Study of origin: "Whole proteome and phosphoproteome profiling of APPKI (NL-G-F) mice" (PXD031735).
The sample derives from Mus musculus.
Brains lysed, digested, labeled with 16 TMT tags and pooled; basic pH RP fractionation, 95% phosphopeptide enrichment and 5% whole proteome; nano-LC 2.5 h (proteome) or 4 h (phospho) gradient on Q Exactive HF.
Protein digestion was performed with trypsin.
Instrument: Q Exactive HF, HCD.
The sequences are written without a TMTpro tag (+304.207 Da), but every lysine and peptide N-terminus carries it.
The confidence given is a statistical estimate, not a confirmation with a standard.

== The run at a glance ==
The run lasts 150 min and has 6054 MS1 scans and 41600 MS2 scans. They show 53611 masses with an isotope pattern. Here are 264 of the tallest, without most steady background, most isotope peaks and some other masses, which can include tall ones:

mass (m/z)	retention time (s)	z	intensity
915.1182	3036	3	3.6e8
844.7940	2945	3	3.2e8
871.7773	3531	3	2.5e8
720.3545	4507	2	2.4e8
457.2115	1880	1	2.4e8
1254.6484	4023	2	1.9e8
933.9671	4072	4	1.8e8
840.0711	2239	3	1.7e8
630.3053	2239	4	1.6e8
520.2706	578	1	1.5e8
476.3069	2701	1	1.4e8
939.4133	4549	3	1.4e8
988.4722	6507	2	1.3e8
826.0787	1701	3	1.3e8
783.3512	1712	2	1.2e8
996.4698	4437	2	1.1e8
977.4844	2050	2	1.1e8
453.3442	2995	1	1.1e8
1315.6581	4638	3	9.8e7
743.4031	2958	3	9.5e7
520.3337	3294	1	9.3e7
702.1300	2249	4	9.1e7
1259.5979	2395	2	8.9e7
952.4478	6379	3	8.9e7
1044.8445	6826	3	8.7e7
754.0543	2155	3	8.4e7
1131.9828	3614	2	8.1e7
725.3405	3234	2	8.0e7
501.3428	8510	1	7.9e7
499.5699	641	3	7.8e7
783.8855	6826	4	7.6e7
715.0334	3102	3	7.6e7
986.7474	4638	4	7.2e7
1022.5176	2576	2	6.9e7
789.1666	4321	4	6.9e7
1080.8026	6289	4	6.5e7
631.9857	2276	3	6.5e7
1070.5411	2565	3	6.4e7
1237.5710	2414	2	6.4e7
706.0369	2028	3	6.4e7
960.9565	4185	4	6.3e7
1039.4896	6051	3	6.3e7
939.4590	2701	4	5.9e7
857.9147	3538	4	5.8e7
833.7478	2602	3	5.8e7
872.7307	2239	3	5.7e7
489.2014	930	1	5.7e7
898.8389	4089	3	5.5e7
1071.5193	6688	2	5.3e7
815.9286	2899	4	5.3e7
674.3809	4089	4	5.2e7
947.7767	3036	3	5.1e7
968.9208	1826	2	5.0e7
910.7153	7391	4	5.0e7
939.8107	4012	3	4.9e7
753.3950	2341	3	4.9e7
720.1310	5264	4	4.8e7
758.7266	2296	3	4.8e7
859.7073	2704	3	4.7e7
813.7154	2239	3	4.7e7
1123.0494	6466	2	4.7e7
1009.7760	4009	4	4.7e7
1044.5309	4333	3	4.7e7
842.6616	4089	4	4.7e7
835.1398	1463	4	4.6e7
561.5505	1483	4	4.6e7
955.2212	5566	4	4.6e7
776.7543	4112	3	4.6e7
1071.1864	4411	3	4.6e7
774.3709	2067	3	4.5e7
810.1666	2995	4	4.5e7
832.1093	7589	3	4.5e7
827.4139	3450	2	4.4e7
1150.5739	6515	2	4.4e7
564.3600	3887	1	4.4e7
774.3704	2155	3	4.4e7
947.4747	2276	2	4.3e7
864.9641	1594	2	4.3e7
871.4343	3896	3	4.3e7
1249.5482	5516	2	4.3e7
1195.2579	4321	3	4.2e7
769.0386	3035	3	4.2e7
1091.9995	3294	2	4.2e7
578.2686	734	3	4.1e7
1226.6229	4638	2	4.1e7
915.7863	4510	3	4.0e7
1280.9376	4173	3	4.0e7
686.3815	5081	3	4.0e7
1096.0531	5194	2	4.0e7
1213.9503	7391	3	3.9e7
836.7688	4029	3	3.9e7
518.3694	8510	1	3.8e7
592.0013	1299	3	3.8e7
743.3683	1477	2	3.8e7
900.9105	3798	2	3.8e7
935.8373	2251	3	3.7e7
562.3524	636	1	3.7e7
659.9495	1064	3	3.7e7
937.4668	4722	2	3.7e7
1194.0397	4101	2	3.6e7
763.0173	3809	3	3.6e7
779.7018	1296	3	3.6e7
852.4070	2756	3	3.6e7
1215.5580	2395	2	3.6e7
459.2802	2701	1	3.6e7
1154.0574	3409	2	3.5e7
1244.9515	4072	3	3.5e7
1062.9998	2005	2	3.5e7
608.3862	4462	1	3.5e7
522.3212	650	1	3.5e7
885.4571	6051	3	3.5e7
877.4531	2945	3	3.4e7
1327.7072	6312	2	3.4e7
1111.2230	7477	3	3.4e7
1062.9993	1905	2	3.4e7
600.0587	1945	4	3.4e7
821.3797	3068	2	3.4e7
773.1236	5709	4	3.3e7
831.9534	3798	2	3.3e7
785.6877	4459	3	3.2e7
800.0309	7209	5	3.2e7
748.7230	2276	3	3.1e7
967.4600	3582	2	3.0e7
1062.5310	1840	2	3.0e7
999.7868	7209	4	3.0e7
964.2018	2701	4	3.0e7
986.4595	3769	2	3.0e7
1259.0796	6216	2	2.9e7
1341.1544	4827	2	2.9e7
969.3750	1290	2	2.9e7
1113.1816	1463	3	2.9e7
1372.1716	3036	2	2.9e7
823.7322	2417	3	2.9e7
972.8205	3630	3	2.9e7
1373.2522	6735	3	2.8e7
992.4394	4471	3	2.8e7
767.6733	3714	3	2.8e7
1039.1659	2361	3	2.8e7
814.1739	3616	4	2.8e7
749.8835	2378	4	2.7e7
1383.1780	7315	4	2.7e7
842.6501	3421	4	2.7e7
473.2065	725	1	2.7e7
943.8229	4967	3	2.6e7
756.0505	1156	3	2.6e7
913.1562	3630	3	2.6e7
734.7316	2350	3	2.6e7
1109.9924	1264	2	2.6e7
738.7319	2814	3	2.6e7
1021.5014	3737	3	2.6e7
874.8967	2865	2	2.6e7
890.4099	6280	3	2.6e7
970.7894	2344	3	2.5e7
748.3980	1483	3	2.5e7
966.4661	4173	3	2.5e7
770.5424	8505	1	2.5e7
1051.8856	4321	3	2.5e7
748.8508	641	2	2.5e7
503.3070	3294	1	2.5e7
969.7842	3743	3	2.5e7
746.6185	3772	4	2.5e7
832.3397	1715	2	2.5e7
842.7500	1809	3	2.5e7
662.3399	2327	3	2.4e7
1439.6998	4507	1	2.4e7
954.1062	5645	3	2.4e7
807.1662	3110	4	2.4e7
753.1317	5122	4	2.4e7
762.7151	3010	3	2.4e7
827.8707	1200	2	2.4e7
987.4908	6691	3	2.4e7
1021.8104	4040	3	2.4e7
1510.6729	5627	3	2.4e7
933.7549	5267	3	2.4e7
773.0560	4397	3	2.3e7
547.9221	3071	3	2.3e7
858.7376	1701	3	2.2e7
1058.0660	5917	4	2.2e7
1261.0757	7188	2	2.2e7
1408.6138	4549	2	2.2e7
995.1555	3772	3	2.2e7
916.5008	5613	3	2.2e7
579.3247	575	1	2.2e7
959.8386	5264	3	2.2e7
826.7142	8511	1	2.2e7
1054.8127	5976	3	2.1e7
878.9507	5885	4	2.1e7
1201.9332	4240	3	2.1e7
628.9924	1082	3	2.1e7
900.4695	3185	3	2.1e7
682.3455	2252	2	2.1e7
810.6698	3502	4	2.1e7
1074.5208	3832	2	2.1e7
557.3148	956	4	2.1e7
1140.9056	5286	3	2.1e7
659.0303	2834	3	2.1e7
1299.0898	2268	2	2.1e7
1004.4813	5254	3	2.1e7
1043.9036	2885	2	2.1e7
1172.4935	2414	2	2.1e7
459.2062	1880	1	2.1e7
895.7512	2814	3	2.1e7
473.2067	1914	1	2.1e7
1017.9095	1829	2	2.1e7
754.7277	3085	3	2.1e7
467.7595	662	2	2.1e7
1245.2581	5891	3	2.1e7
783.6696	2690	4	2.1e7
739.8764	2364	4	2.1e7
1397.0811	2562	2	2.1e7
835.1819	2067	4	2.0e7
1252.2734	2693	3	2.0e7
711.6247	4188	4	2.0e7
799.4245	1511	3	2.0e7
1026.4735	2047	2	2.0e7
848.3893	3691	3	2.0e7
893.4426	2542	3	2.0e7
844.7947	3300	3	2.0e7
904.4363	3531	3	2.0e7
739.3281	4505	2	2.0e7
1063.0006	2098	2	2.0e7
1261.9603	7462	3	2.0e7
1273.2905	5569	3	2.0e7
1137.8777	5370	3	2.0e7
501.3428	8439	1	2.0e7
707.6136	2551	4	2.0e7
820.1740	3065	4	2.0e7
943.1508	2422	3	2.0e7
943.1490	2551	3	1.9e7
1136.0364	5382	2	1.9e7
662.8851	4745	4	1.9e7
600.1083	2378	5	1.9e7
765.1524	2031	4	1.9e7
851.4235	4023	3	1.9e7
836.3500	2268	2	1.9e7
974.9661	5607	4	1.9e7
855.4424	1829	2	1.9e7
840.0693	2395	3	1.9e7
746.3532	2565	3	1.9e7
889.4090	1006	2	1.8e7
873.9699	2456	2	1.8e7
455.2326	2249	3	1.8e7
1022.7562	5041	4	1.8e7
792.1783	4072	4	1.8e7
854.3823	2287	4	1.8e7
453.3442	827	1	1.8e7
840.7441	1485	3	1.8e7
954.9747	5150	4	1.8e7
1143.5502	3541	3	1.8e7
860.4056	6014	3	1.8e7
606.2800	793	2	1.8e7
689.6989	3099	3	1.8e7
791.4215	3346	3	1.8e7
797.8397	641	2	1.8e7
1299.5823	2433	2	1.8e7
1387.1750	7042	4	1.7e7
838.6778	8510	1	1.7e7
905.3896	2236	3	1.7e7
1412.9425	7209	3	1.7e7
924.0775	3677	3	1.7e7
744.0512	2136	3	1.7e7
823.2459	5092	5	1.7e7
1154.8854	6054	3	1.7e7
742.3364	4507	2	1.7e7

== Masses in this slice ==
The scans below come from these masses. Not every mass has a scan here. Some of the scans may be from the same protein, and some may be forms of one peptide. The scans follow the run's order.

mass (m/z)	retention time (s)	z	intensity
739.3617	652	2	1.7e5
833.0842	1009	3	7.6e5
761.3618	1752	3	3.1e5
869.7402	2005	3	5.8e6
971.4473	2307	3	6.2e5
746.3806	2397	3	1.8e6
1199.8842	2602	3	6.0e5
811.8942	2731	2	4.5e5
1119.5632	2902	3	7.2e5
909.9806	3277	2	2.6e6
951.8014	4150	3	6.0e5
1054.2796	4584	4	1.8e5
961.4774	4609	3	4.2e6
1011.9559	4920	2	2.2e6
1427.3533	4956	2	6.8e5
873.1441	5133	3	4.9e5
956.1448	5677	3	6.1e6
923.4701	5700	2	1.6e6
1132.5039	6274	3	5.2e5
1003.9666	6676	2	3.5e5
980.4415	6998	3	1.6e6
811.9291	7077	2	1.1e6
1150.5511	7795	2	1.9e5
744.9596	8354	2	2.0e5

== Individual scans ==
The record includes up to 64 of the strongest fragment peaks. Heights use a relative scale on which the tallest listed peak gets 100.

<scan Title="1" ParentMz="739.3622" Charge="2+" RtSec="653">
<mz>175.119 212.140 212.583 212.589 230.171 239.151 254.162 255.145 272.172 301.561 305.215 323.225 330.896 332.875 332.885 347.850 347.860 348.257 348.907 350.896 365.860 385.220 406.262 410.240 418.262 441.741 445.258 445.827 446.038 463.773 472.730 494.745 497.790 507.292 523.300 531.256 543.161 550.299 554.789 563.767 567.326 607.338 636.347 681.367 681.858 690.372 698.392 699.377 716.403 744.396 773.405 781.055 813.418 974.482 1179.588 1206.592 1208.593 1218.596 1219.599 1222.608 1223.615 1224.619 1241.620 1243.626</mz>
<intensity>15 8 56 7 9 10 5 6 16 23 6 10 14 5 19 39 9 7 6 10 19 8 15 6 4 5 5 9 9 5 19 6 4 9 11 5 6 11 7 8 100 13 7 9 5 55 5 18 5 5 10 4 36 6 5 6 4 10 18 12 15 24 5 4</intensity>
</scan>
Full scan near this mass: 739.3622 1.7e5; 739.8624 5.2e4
Labelled peaks: 175.12 y1; 272.17 y2; 567.33 y5; 406.26 b1; 607.34 b3; 744.40 b4; 254.16 y2-H2O; 255.15 y2-NH3; 550.30 y5-NH3; 636.35 y6-H3PO4; 773.41 y7-H3PO4; 974.48 y9-H3PO4; 813.42 b5-H3PO4; 554.79 b8-H3PO4++; 716.40 a4; 690.37 prec-H3PO4++; 305.22 tag ion
Candidates, best first: {"TSNHS(ph)PPTPR": "99%"}

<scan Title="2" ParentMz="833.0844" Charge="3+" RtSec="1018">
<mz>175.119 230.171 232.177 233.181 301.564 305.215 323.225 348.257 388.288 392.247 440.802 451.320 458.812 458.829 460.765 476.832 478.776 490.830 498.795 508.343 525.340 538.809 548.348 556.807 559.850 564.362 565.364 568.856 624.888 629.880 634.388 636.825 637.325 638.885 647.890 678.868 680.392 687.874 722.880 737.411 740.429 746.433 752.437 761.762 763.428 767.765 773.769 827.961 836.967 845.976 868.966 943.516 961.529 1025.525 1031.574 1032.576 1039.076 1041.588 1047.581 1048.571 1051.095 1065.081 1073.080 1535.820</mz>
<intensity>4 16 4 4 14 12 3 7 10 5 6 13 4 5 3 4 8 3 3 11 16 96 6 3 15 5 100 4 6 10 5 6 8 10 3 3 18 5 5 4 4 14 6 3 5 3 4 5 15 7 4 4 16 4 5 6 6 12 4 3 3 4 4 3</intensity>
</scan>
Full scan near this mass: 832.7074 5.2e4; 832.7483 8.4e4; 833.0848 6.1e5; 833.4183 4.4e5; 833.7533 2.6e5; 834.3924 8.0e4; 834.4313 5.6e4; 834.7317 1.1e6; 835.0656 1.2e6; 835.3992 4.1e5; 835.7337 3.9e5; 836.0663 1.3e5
Labelled peaks: 451.32 y1; 508.34 y2; 565.36 y3; 680.39 y4; 392.25 b1; 548.35 b2; 490.83 b3++; 763.43 y5-CH4SO; 525.34 b4-H2O++; 568.86 b5-H2O++; 647.89 b7-H3PO4++; 687.87 b7-H2O++; 305.22 tag ion
Candidates, best first: {"SRKSSGT(ph)PT(ph)M(ox)N(deam)GGK": "45%", "anything else": "55%"}

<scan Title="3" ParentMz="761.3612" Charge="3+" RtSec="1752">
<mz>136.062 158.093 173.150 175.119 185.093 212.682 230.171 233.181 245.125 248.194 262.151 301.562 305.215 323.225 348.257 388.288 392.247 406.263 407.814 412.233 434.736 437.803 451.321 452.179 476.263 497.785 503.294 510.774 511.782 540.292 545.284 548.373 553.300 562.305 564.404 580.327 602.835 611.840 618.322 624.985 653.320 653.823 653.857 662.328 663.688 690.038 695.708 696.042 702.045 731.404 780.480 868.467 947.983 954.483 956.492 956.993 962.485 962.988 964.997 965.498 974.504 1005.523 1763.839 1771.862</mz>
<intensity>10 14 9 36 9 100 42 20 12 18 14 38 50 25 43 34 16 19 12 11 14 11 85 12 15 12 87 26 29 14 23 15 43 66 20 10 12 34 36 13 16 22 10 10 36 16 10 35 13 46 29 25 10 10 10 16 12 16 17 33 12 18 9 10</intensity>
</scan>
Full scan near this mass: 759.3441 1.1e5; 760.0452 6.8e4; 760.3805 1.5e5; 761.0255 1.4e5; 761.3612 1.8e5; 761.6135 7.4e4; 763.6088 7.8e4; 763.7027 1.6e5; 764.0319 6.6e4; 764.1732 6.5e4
Labelled peaks: 451.32 y1; 564.40 y2; 780.48 y4; 406.26 b1; 580.33 b3; 412.23 b5++; 476.26 b6++; 510.77 b7-H3PO4++; 305.22 tag ion
Candidates, best first: {"TSSSRQS(ph)ST(ph)DSELK via the M+1 peak": "40%", "TSSSRQS(ph)S(ph)TDSELK via the M+1 peak": "35%", "TSSSRQS(ph)STDS(ph)ELK via the M+1 peak": "10%"}

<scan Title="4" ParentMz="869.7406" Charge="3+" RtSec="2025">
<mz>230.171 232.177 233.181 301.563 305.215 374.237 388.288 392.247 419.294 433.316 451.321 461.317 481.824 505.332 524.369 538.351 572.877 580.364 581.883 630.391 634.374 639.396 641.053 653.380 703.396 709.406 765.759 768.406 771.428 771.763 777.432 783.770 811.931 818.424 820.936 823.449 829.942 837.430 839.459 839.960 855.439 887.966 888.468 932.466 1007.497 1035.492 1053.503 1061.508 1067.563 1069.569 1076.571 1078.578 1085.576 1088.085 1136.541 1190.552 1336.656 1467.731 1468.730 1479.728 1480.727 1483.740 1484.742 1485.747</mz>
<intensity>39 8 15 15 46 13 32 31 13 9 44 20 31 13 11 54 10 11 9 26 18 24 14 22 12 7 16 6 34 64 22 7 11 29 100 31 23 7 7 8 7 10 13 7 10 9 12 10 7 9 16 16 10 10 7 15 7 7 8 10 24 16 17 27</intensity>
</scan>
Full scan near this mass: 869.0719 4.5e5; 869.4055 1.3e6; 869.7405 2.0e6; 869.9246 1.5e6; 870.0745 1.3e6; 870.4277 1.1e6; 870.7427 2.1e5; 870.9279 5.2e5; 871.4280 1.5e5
Labelled peaks: none
Candidates, best first: no reliable match

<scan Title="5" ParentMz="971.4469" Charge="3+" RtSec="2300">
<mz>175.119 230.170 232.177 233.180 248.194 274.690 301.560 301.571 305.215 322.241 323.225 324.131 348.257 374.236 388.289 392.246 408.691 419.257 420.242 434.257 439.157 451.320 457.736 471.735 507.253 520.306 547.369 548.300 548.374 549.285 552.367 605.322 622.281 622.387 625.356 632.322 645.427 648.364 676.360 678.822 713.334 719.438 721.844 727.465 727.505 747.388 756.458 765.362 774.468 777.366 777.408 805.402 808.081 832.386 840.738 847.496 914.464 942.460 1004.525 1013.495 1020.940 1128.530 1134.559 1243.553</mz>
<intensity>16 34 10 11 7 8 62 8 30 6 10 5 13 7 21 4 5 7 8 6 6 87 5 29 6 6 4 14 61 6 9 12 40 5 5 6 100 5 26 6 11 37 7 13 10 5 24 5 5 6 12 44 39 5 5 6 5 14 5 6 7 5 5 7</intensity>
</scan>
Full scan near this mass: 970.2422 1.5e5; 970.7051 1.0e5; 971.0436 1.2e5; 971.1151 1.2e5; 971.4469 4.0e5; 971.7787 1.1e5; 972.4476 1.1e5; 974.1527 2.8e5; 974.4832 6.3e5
Labelled peaks: 451.32 y1; 548.37 y2; 274.69 y2++; 645.43 y3; 774.47 y4; 1004.53 y6; 419.26 b1; 548.30 b2; 605.32 b3; 676.36 b4; 805.40 b5; 942.46 b6; 471.74 b6++; 1013.50 b7; 507.25 b7++; 1128.53 b8; 1243.55 b9; 622.28 b9++; 678.82 b10++; 756.46 y4-H2O; 713.33 b11-H3PO4++; 777.37 b12-H3PO4++; 1020.94 b16-H3PO4++; 520.31 a2; 648.36 a4; 777.41 a5; 914.46 a6; 324.13 internal HAD; 439.16 internal HADD; 305.22 tag ion
Candidates, best first: {"NEGAEHADDLS(ph)QQEDDEPPK": "99%"}

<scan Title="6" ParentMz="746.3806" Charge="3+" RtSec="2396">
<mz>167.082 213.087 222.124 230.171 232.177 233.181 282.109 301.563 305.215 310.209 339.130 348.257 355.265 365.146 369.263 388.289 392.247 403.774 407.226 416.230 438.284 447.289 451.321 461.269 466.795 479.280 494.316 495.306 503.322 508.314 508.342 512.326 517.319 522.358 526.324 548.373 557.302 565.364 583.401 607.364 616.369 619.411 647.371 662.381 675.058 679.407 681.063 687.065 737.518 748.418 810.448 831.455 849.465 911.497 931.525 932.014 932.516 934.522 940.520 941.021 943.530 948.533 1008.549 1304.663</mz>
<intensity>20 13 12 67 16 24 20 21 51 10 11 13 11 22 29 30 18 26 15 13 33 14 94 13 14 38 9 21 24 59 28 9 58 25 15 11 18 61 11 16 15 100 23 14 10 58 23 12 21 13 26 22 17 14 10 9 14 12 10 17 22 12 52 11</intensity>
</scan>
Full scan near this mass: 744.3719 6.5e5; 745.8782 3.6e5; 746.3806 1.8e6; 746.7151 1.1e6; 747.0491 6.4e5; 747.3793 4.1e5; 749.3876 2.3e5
Labelled peaks: 451.32 y1; 508.34 y2; 565.36 y3; 679.41 y4; 810.45 y5; 911.50 y6; 1008.55 y7; 737.52 b1; 369.26 b1++; 662.38 y4-NH3; 403.77 b2-H3PO4++; 447.29 b3-H3PO4++; 305.22 tag ion
Candidates, best first: {"KS(ph)SGT(ph)PTMNGGK": "80%", "KSS(ph)GT(ph)PTMNGGK": "15%"}

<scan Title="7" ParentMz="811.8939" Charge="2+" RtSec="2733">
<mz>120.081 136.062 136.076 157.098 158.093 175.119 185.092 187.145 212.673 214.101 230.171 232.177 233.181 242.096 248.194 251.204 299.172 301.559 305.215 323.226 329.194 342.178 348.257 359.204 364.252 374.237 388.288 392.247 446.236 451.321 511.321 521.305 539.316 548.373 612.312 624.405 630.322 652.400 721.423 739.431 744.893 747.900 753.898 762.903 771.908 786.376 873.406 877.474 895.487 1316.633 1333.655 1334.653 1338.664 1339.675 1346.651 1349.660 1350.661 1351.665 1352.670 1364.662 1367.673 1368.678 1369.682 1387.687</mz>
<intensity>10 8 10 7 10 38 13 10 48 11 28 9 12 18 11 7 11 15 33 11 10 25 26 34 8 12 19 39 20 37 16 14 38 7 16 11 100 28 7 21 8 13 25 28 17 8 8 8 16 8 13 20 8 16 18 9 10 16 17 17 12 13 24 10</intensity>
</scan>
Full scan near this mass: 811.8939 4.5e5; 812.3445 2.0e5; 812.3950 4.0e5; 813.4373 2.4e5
Labelled peaks: 175.12 y1; 359.20 y3; 446.24 y4; 630.32 y6; 392.25 b1; 539.32 b2; 652.40 b3; 739.43 b4; 158.09 y1-NH3; 342.18 y3-NH3; 612.31 y6-H2O; 786.38 y8-H3PO4; 873.41 y9-H3PO4; 521.31 b2-H2O; 721.42 b4-H2O; 895.49 b6-H3PO4; 364.25 a1; 511.32 a2; 624.41 a3; 762.90 prec-H3PO4++; 157.10 internal PS-CO; 185.09 internal PS; 120.08 imm(F); 305.22 tag ion
Candidates, best first: {"SFISSS(ph)PSSPSR": "90%", "SFISS(ph)SPSSPSR": "10%"}

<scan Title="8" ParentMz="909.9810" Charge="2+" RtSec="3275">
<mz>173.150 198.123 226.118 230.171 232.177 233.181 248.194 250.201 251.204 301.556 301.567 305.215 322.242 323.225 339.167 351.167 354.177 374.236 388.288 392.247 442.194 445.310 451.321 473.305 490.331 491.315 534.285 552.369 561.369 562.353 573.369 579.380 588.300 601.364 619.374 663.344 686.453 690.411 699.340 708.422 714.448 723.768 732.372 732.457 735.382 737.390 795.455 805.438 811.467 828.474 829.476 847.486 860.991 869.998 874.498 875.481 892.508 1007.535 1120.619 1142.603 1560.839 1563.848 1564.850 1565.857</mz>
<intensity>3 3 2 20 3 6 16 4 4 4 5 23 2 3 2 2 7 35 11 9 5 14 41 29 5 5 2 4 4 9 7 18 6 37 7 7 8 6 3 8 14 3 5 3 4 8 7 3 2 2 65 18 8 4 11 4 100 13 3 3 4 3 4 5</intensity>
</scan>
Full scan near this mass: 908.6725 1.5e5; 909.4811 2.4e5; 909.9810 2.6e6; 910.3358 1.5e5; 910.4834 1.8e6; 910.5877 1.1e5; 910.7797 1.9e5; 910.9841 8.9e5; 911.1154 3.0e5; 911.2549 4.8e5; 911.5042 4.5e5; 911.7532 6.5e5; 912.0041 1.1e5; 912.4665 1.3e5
Labelled peaks: 451.32 y1; 579.38 y2; 708.42 y3; 795.46 y4; 892.51 y5; 1007.54 y6; 1120.62 y7; 699.34 b3; 561.37 y2-H2O; 562.35 y2-NH3; 690.41 y3-H2O; 874.50 y5-H2O; 875.48 y5-NH3; 473.31 b2-H3PO4; 601.36 b3-H3PO4; 714.45 b4-H3PO4; 829.48 b5-H3PO4; 1142.60 b8-H3PO4; 860.99 prec-H3PO4++; 442.19 internal PSEQ; 305.22 tag ion
Candidates, best first: {"S(ph)VQIDPSEQK": "99%"}

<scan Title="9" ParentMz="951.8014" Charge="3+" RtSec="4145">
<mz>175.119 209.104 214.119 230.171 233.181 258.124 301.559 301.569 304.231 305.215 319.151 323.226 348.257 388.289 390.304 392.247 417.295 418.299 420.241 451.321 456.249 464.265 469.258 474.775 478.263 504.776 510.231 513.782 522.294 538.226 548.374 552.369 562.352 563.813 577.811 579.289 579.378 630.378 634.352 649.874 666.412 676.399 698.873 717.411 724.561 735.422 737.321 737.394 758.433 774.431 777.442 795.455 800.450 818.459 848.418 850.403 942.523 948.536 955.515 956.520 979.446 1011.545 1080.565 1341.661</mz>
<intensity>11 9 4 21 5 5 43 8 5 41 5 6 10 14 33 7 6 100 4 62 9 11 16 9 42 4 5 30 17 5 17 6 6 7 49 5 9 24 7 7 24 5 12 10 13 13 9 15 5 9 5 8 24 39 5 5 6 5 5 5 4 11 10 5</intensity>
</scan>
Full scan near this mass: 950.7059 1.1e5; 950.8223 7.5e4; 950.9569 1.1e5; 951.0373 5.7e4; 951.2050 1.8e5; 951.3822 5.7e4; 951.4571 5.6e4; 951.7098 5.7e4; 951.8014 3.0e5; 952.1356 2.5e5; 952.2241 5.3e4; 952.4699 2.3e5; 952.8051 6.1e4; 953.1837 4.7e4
Labelled peaks: 451.32 y1; 579.38 y2; 666.41 y3; 795.46 y4; 942.52 y5; 418.30 b1; 630.38 b3; 717.41 b4; 818.46 b5; 955.52 b6; 478.26 b6++; 513.78 b7++; 577.81 b8++; 634.35 b9++; 698.87 b10++; 562.35 y2-NH3; 777.44 y4-H2O; 1011.55 y6-H3PO4; 800.45 b5-H2O; 469.26 b6-H2O++; 504.78 b7-H2O++; 390.30 a1; 209.10 internal HA; 538.23 internal PDSTH; 305.22 tag ion; 956.52 b6 isotope
Candidates, best first: {"IPDSTHAQLESSSSS(ph)FESQK": "50%", "IPDSTHAQLESSSS(ph)SFESQK": "15%", "IPDSTHAQLESSS(ph)SSFESQK": "15%", "IPDSTHAQLES(ph)SSSSFESQK": "10%"}

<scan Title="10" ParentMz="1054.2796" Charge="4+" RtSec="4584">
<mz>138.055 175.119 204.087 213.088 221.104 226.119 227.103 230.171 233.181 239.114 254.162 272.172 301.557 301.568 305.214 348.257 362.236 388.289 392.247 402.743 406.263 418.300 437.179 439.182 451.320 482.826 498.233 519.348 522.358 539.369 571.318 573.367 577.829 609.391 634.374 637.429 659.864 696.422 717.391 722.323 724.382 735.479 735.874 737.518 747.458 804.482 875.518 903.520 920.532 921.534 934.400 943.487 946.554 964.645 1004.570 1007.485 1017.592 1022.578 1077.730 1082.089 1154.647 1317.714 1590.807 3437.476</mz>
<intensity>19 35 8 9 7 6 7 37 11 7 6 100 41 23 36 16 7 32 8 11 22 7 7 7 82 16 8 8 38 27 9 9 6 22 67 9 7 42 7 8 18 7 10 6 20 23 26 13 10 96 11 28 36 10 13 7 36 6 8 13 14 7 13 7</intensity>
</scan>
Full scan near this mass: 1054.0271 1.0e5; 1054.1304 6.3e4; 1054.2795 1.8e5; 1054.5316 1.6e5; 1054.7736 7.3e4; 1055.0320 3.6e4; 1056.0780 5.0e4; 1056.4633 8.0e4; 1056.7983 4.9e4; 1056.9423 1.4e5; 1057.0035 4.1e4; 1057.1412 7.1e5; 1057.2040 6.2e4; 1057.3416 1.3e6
Labelled peaks: 451.32 y1; 392.25 b1; 875.52 b6; 1004.57 b7; 571.32 b8++; 1007.49 b16++; 305.21 tag ion
Candidates, best first: {"SAAVLEEHAQEDTAQETHLSSPAES(ph)PQKTK via the M+2 peak": "10%", "SAAVLEEHAQEDTAQETHLSSPAESPQKT(ph)K via the M+2 peak": "10%", "SAAVLEEHAQEDTAQETHLSS(ph)PAESPQKTK via the M+2 peak": "10%", "SAAVLEEHAQ(deam)EDTAQET(ph)HLSSPAESPQKTK via the M+1 peak": "5%", "anything else": "65%"}

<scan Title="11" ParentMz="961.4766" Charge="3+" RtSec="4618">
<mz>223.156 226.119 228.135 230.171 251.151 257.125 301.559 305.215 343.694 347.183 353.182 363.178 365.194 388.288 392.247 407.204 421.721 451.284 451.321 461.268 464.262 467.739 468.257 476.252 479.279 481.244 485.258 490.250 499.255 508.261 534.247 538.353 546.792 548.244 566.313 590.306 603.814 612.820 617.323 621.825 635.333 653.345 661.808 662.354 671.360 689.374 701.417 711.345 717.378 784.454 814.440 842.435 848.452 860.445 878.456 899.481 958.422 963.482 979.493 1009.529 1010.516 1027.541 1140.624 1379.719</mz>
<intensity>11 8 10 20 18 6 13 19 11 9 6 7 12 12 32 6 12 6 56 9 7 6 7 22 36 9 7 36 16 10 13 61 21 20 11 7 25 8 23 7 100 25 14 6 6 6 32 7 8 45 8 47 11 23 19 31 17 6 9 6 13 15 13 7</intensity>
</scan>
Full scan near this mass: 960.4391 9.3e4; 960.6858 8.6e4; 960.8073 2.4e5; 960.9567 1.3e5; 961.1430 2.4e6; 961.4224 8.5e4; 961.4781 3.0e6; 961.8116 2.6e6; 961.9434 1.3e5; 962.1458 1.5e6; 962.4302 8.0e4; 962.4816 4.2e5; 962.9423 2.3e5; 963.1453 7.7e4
Labelled peaks: 451.32 y1; 538.35 y2; 701.42 y3; 848.45 y4; 963.48 y5; 392.25 b1; 479.28 b2; 566.31 b3; 958.42 b6; 548.24 b7++; 661.81 b9++; 711.35 b10++; 784.45 y4-CH4SO; 899.48 y5-CH4SO; 1027.54 y6-CH4SO; 1140.62 y7-CH4SO; 461.27 b2-H2O; 635.33 b4-H3PO4; 860.45 b6-H3PO4; 499.26 b7-H3PO4++; 612.82 b9-H3PO4++; 662.35 b10-H3PO4++; 451.28 a2; 223.16 internal HL-CO; 226.12 internal PQ; 228.14 internal LN; 251.15 internal HL; 257.13 internal QQ; 363.18 internal PQH; 365.19 internal HLN; 464.26 internal HLNV; 590.31 internal PQHLN; 689.37 internal PQHLNV; 305.22 tag ion
Candidates, best first: {"SSSS(ph)PQHLNVQQLQDM(ox)YSK via the M+1 peak": "98%"}

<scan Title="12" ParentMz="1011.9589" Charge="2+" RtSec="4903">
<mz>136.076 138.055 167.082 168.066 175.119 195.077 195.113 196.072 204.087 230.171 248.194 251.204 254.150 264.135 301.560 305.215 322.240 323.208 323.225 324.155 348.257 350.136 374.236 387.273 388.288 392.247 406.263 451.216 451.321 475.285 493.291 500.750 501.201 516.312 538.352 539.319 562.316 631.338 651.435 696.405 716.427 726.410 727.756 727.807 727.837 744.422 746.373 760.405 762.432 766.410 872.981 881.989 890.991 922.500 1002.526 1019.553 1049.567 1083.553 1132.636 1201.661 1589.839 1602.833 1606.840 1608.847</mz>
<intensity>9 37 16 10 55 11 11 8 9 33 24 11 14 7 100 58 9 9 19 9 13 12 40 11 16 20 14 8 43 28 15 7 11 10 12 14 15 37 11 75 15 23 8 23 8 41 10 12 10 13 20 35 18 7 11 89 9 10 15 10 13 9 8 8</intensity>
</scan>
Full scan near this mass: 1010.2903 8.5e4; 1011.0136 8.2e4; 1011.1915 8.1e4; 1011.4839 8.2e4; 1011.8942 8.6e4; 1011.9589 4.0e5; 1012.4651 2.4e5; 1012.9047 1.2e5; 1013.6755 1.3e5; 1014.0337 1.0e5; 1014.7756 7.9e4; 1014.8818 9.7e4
Labelled peaks: 175.12 y1; 387.27 y3; 516.31 y4; 760.41 y6; 1083.55 y9; 392.25 b1; 493.29 b2; 696.41 y6-CH4SO; 922.50 y8-CH4SO; 1019.55 y9-CH4SO; 1132.64 y10-CH4SO; 475.29 b2-H2O; 562.32 b3-H3PO4; 305.22 tag ion
Candidates, best first: {"STS(ph)S(ph)LPPEPM(ox)EIVR": "85%", "anything else": "15%"}

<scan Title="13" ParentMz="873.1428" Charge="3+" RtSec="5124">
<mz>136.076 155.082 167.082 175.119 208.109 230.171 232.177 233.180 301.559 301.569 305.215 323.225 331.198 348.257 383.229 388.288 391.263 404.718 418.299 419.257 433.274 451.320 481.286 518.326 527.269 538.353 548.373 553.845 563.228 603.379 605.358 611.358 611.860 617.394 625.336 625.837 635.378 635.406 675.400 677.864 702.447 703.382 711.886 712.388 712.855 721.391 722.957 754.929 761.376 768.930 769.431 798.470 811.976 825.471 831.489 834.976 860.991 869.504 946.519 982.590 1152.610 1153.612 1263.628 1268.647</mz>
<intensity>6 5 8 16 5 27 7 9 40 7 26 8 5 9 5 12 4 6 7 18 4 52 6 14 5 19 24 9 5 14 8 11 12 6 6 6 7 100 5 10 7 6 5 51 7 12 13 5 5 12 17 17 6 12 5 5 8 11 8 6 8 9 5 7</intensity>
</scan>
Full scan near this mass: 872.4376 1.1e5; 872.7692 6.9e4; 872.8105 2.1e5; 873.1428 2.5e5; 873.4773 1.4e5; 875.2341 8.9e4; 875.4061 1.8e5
Labelled peaks: 451.32 y1; 538.35 y2; 635.41 y3; 798.47 y4; 869.50 y5; 982.59 y6; 419.26 b1; 518.33 b2; 605.36 b3; 761.38 b8++; 617.39 y3-H2O; 553.85 b5-H3PO4++; 611.36 b6-H3PO4++; 712.39 b8-H3PO4++; 768.93 b9-H3PO4++; 825.47 b10-H3PO4++; 860.99 b11-H3PO4++; 391.26 a1; 136.08 imm(Y); 305.22 tag ion; 611.86 b6-H3PO4++ isotope; 769.43 b9-H3PO4++ isotope
Candidates, best first: {"NVSKS(ph)DSDLIAYPSK via the M+1 peak": "95%"}

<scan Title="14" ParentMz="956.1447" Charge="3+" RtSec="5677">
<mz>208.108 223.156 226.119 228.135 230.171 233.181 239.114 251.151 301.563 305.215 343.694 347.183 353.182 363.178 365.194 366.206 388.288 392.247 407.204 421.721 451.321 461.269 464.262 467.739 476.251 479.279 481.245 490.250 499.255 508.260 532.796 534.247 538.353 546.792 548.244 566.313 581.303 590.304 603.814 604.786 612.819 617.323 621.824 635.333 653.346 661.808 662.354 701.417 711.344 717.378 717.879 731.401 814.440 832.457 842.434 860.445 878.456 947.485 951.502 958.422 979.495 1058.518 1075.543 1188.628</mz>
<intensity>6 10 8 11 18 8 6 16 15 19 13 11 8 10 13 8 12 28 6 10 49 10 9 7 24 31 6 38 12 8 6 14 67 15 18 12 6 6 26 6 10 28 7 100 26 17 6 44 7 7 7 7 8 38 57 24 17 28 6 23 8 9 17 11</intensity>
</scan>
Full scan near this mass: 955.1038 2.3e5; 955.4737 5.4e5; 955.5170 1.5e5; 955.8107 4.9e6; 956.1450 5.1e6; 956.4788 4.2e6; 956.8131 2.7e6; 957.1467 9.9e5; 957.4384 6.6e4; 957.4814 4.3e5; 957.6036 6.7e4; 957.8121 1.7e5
Labelled peaks: 451.32 y1; 538.35 y2; 701.42 y3; 832.46 y4; 947.49 y5; 1075.54 y6; 1188.63 y7; 392.25 b1; 479.28 b2; 566.31 b3; 958.42 b6; 548.24 b7++; 604.79 b8++; 661.81 b9++; 711.34 b10++; 814.44 y4-H2O; 1058.52 y6-NH3; 461.27 b2-H2O; 635.33 b4-H3PO4; 860.45 b6-H3PO4; 499.26 b7-H3PO4++; 612.82 b9-H3PO4++; 662.35 b10-H3PO4++; 223.16 internal HL-CO; 226.12 internal PQ; 228.14 internal LN; 251.15 internal HL; 363.18 internal PQH; 365.19 internal HLN; 464.26 internal HLNV; 590.30 internal PQHLN; 305.22 tag ion
Candidates, best first: {"SSSS(ph)PQHLNVQQLQDMYSK via the M+1 peak": "98%"}

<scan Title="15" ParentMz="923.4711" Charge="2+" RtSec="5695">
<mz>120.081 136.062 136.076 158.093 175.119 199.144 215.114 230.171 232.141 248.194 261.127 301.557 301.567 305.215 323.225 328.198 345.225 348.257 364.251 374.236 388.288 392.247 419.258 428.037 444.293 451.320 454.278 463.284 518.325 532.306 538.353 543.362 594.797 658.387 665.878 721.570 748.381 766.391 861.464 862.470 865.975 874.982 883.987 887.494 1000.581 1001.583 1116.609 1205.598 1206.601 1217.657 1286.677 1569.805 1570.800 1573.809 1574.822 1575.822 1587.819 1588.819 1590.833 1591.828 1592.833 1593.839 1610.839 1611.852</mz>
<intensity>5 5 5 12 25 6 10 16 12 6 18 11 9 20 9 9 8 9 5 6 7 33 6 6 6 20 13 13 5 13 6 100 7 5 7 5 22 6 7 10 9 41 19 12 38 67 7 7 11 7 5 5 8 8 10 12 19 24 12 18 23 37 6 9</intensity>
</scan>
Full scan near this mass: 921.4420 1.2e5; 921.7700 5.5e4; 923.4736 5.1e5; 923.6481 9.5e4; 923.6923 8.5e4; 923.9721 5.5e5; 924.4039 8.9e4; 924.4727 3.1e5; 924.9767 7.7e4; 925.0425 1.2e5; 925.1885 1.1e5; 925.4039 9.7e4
Labelled peaks: 175.12 y1; 232.14 y2; 345.23 y3; 444.29 y4; 543.36 y5; 658.39 y6; 887.49 y9; 1000.58 y10; 392.25 b1; 463.28 b2; 158.09 y1-NH3; 215.11 y2-NH3; 328.20 y3-NH3; 532.31 b3-H3PO4; 748.38 b5-H3PO4; 861.46 b6-H3PO4; 1205.60 b10-H3PO4; 364.25 a1; 305.22 tag ion
Candidates, best first: {"SAS(ph)TDLGTADVVLGR": "85%", "SAST(ph)DLGTADVVLGR": "15%"}

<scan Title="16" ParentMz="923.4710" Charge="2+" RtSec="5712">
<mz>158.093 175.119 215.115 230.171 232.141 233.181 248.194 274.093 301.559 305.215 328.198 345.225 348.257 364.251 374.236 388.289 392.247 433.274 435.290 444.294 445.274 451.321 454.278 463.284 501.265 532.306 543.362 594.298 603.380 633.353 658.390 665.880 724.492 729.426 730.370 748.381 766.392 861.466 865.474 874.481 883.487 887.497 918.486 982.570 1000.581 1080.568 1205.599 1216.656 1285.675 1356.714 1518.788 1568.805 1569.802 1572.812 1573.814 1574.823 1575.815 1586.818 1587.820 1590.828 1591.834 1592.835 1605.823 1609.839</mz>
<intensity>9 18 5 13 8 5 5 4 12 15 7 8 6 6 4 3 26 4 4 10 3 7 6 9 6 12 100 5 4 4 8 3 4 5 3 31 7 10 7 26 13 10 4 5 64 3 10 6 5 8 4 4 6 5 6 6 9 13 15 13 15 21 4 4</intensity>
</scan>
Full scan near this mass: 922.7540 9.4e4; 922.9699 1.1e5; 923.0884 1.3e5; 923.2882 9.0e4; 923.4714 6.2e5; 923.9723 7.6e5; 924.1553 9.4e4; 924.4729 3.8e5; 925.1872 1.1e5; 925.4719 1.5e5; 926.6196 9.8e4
The same precursor as scan 15 and at about the same time. The peaks in common include that scan's y1, y2, y3, y4, y5, y6, y9 and y10.
Labelled peaks: 175.12 y1; 232.14 y2; 345.23 y3; 444.29 y4; 543.36 y5; 658.39 y6; 729.43 y7; 887.50 y9; 1000.58 y10; 1216.66 y12; 392.25 b1; 463.28 b2; 158.09 y1-NH3; 215.12 y2-NH3; 328.20 y3-NH3; 982.57 y10-H2O; 1285.68 y13-H3PO4; 1356.71 y14-H3PO4; 445.27 b2-H2O; 532.31 b3-H3PO4; 633.35 b4-H3PO4; 748.38 b5-H3PO4; 861.47 b6-H3PO4; 918.49 b7-H3PO4; 1205.60 b10-H3PO4; 364.25 a1; 435.29 a2; 874.48 prec-H3PO4++; 305.22 tag ion
Candidates, best first: {"SAS(ph)TDLGTADVVLGR": "98%"}

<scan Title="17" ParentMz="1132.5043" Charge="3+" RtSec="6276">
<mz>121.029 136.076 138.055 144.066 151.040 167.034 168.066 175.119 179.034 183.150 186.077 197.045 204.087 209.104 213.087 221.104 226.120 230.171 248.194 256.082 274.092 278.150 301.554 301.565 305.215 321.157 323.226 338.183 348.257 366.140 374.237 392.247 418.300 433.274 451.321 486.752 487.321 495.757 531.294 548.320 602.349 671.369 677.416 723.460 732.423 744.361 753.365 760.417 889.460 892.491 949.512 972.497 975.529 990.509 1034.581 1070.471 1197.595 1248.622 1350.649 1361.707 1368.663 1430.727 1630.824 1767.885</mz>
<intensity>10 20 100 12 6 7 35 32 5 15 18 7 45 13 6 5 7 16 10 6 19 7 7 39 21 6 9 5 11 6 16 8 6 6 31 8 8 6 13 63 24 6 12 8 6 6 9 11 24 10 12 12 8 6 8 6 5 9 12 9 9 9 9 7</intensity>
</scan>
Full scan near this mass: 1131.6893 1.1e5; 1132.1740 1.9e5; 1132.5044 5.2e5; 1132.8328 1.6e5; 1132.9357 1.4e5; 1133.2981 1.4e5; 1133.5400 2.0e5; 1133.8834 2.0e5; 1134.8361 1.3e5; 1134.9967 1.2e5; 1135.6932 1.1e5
Labelled peaks: 175.12 y1; 338.18 y2; 548.32 y4; 892.49 y8; 1197.60 y11; 321.16 y2-NH3; 531.29 y4-NH3; 975.53 y9-CH4SO; 1248.62 y12-CH4SO; 1361.71 y13-CH4SO; 487.32 b2-H3PO4; 602.35 b3-H3PO4; 760.42 b5-H3PO4; 889.46 b6-H3PO4; 990.51 b7-H3PO4; 1070.47 b7-H2O; 1368.66 b10-H3PO4; 753.37 b11-H3PO4++; 136.08 imm(Y); 305.22 tag ion
Candidates, best first: {"S(ph)LDSAETYSQHAQS(ph)LDGTM(ox)GSSIPLYR via the M+1 peak": "75%", "SLDS(ph)AETYSQHAQS(ph)LDGTM(ox)GSSIPLYR via the M+1 peak": "10%", "anything else": "15%"}

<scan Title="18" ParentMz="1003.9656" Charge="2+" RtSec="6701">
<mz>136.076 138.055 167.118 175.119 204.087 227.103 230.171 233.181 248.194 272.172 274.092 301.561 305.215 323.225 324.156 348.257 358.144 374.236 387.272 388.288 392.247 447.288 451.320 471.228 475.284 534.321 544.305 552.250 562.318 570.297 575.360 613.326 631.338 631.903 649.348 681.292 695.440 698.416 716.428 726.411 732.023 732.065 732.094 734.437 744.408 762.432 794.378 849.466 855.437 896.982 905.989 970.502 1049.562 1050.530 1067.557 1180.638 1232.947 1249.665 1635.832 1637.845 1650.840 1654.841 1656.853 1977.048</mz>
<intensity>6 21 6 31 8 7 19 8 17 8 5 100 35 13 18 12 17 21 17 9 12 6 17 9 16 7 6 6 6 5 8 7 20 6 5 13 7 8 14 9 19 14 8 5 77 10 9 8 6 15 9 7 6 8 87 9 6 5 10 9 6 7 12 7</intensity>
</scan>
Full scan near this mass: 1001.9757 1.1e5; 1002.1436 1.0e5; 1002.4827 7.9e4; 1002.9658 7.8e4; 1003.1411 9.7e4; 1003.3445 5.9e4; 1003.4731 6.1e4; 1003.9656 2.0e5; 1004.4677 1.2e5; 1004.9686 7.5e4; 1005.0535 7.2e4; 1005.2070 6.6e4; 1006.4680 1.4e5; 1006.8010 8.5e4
Labelled peaks: 175.12 y1; 387.27 y3; 744.41 y6; 970.50 y8; 1067.56 y9; 1180.64 y10; 392.25 b1; 855.44 y7-H2O; 1050.53 y9-NH3; 1249.67 y11-H3PO4; 475.28 b2-H2O; 562.32 b3-H3PO4; 324.16 internal PPE; 358.14 internal EPM; 471.23 internal PMEI; 552.25 internal PPEPM; 570.30 internal PMEIV; 681.29 internal PPEPME; 305.22 tag ion
Candidates, best first: {"STS(ph)S(ph)LPPEPMEIVR": "50%", "ST(ph)SS(ph)LPPEPMEIVR": "40%", "S(ph)TSS(ph)LPPEPMEIVR": "10%"}

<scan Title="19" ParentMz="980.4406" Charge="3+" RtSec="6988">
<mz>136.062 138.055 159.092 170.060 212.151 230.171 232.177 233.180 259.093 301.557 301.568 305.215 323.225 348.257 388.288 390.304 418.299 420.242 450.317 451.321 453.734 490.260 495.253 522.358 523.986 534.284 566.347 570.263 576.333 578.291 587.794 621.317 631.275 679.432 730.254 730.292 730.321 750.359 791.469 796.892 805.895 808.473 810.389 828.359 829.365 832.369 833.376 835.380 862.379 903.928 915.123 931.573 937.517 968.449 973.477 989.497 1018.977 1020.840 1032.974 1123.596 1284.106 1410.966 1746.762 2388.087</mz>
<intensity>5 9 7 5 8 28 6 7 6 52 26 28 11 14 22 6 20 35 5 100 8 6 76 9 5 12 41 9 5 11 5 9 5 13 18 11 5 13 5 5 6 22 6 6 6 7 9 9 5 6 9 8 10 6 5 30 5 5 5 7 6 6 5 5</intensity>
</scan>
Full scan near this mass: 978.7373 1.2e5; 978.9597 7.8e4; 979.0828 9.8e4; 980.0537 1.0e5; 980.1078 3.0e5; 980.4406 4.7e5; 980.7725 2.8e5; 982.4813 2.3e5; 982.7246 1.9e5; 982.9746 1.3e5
Labelled peaks: 451.32 y1; 566.35 y2; 679.43 y3; 808.47 y4; 937.52 y5; 1123.60 y6; 420.24 b1; 534.28 b2; 621.32 b3; 750.36 b4; 453.73 b5++; 989.50 b6-H3PO4; 495.25 b6-H3PO4++; 259.09 internal EE; 159.09 imm(W); 305.22 tag ion
Candidates, best first: {"DNSERT(ph)PSFTS(ph)EWEEIDK via the M+1 peak": "35%", "DNSERT(ph)PS(ph)FTSEWEEIDK via the M+1 peak": "30%", "DNSERT(ph)PSFT(ph)SEWEEIDK via the M+1 peak": "30%"}

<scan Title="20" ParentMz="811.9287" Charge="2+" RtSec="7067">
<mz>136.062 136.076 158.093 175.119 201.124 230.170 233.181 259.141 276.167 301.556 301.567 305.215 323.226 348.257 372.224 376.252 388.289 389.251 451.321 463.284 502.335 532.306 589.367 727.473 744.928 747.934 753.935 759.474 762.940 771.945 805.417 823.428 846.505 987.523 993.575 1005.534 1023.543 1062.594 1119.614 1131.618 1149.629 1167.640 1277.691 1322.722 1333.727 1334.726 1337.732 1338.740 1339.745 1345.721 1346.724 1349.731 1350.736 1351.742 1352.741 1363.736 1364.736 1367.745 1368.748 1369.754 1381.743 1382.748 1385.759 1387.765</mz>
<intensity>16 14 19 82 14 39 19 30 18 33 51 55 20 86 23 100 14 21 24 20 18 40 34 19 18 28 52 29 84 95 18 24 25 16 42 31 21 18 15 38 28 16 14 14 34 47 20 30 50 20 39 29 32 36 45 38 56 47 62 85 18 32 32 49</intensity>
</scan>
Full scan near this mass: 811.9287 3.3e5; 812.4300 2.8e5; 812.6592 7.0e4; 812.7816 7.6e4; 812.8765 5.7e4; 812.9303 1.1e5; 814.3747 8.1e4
Labelled peaks: 175.12 y1; 276.17 y2; 389.25 y3; 502.34 y4; 589.37 y5; 759.47 y7; 846.51 y8; 993.58 y9; 376.25 b1; 463.28 b2; 158.09 y1-NH3; 259.14 y2-NH3; 372.22 y3-NH3; 1062.59 y10-H3PO4; 1149.63 y11-H3PO4; 532.31 b3-H3PO4; 823.43 b6-H3PO4; 1023.54 b8-H3PO4; 348.26 a1; 762.94 prec-H3PO4++; 305.22 tag ion
Candidates, best first: {"ASS(ph)FSGISILTR": "98%"}

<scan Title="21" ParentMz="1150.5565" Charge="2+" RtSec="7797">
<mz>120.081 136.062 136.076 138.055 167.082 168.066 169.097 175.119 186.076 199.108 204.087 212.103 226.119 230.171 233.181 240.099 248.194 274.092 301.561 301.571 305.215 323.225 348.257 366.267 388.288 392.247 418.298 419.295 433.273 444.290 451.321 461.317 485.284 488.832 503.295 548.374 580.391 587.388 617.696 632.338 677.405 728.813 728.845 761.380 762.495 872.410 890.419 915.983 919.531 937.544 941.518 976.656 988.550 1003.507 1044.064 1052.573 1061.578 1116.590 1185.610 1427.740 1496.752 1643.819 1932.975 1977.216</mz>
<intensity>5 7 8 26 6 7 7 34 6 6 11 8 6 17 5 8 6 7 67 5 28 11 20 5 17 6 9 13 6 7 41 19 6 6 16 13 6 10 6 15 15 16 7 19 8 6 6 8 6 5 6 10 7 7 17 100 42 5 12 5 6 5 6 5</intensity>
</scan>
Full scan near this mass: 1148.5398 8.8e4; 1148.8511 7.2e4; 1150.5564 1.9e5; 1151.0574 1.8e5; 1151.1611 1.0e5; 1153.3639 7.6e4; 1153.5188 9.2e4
Labelled peaks: 175.12 y1; 503.30 y4; 632.34 y5; 761.38 y6; 890.42 y7; 1003.51 y8; 1116.59 y9; 461.32 b1; 485.28 y4-H2O; 872.41 y7-H2O; 1185.61 y10-H3PO4; 1427.74 y12-H3PO4; 677.41 b3-H3PO4; 919.53 b5-H3PO4; 580.39 a2; 120.08 imm(F); 305.22 tag ion
Candidates, best first: {"RFS(ph)IES(ph)LLEEETQVR": "99%"}

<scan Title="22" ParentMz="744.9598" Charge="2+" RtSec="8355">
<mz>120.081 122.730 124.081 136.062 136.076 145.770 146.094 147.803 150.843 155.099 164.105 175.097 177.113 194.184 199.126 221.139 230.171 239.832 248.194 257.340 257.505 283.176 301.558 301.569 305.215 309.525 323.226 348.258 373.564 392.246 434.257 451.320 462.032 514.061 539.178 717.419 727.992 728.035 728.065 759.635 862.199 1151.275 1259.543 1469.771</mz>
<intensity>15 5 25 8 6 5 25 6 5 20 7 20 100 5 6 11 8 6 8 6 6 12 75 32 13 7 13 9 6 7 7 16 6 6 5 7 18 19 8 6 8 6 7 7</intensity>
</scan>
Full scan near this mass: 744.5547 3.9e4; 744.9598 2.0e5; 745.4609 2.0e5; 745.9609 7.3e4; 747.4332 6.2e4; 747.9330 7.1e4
Labelled peaks: none
Candidates, best first: no reliable match

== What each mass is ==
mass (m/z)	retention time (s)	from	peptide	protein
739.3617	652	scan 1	TSNHS(ph)PPTPR	Rims2
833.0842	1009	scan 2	SRKSSGT(ph)PT(ph)M(ox)N(deam)GGK (only a guess)	Fgf12, if the peptide is right
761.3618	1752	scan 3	TSSSRQS(ph)ST(ph)DSELK via the M+1 peak (site uncertain)	R3hdm2
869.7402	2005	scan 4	not assigned	-
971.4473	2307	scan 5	NEGAEHADDLS(ph)QQEDDEPPK	Anks1b
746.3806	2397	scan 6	KS(ph)SGT(ph)PTMNGGK (site uncertain)	Fgf12
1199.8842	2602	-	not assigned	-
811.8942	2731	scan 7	SFISSS(ph)PSSPSR (site uncertain)	Sorbs2
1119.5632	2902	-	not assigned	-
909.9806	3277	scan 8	S(ph)VQIDPSEQK	Anks1b
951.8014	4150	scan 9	IPDSTHAQLESSSSS(ph)FESQK (site uncertain)	Rims2
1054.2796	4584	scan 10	SAAVLEEHAQEDTAQETHLSSPAES(ph)PQKTK via the M+2 peak (only a guess)	Anks1b, if the peptide is right
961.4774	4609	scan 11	SSSS(ph)PQHLNVQQLQDM(ox)YSK via the M+1 peak	Kcnb1
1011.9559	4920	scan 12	STS(ph)S(ph)LPPEPM(ox)EIVR	Kcnb1
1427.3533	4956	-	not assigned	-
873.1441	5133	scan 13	NVSKS(ph)DSDLIAYPSK via the M+1 peak	Anks1b
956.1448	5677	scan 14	SSSS(ph)PQHLNVQQLQDMYSK via the M+1 peak	Kcnb1
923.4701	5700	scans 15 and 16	SAS(ph)TDLGTADVVLGR	R3hdm2
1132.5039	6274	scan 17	S(ph)LDSAETYSQHAQS(ph)LDGTM(ox)GSSIPLYR via the M+1 peak (site uncertain)	Sorbs2
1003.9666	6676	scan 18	STS(ph)S(ph)LPPEPMEIVR (site uncertain)	Kcnb1
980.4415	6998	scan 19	DNSERT(ph)PSFTS(ph)EWEEIDK via the M+1 peak (site uncertain)	Anks1b
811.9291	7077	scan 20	ASS(ph)FSGISILTR	R3hdm2
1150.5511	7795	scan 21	RFS(ph)IES(ph)LLEEETQVR	Sorbs2
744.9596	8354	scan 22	not assigned	-

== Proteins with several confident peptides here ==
- Scans 1 and 9: 2 peptides of Regulating synaptic membrane exocytosis protein 2 (Rims2, Q9EQZ7). These scans cover residues 468-477 and 771-790 of its 1530 residues.
- Scans 3, 15, 16 and 20: 3 peptides of R3H domain-containing protein 2 (R3hdm2, Q80TM6). These scans cover residues 340-353, 379-390 and 921-935 of its 1044 residues.
- Scans 5, 8, 13 and 19: 4 peptides of Ankyrin repeat and sterile alpha motif domain-containing protein 1B (Anks1b, Q8BIZ1). These scans cover residues 579-598, 734-748, 767-784 and 1222-1231 of its 1259 residues. Scan 10 may belong here too.
- Scans 7, 17 and 21: 3 peptides of Sorbin and SH3 domain-containing protein 2 (Sorbs2, Q3UTJ2). These scans cover residues 130-156, 374-385 and 628-642 of its 1180 residues.
- Scans 11, 12, 14 and 18: 2 peptides of Potassium voltage-gated channel subfamily B member 1 (Kcnb1, Q03717). These scans cover residues 12-25 and 517-535 of its 857 residues.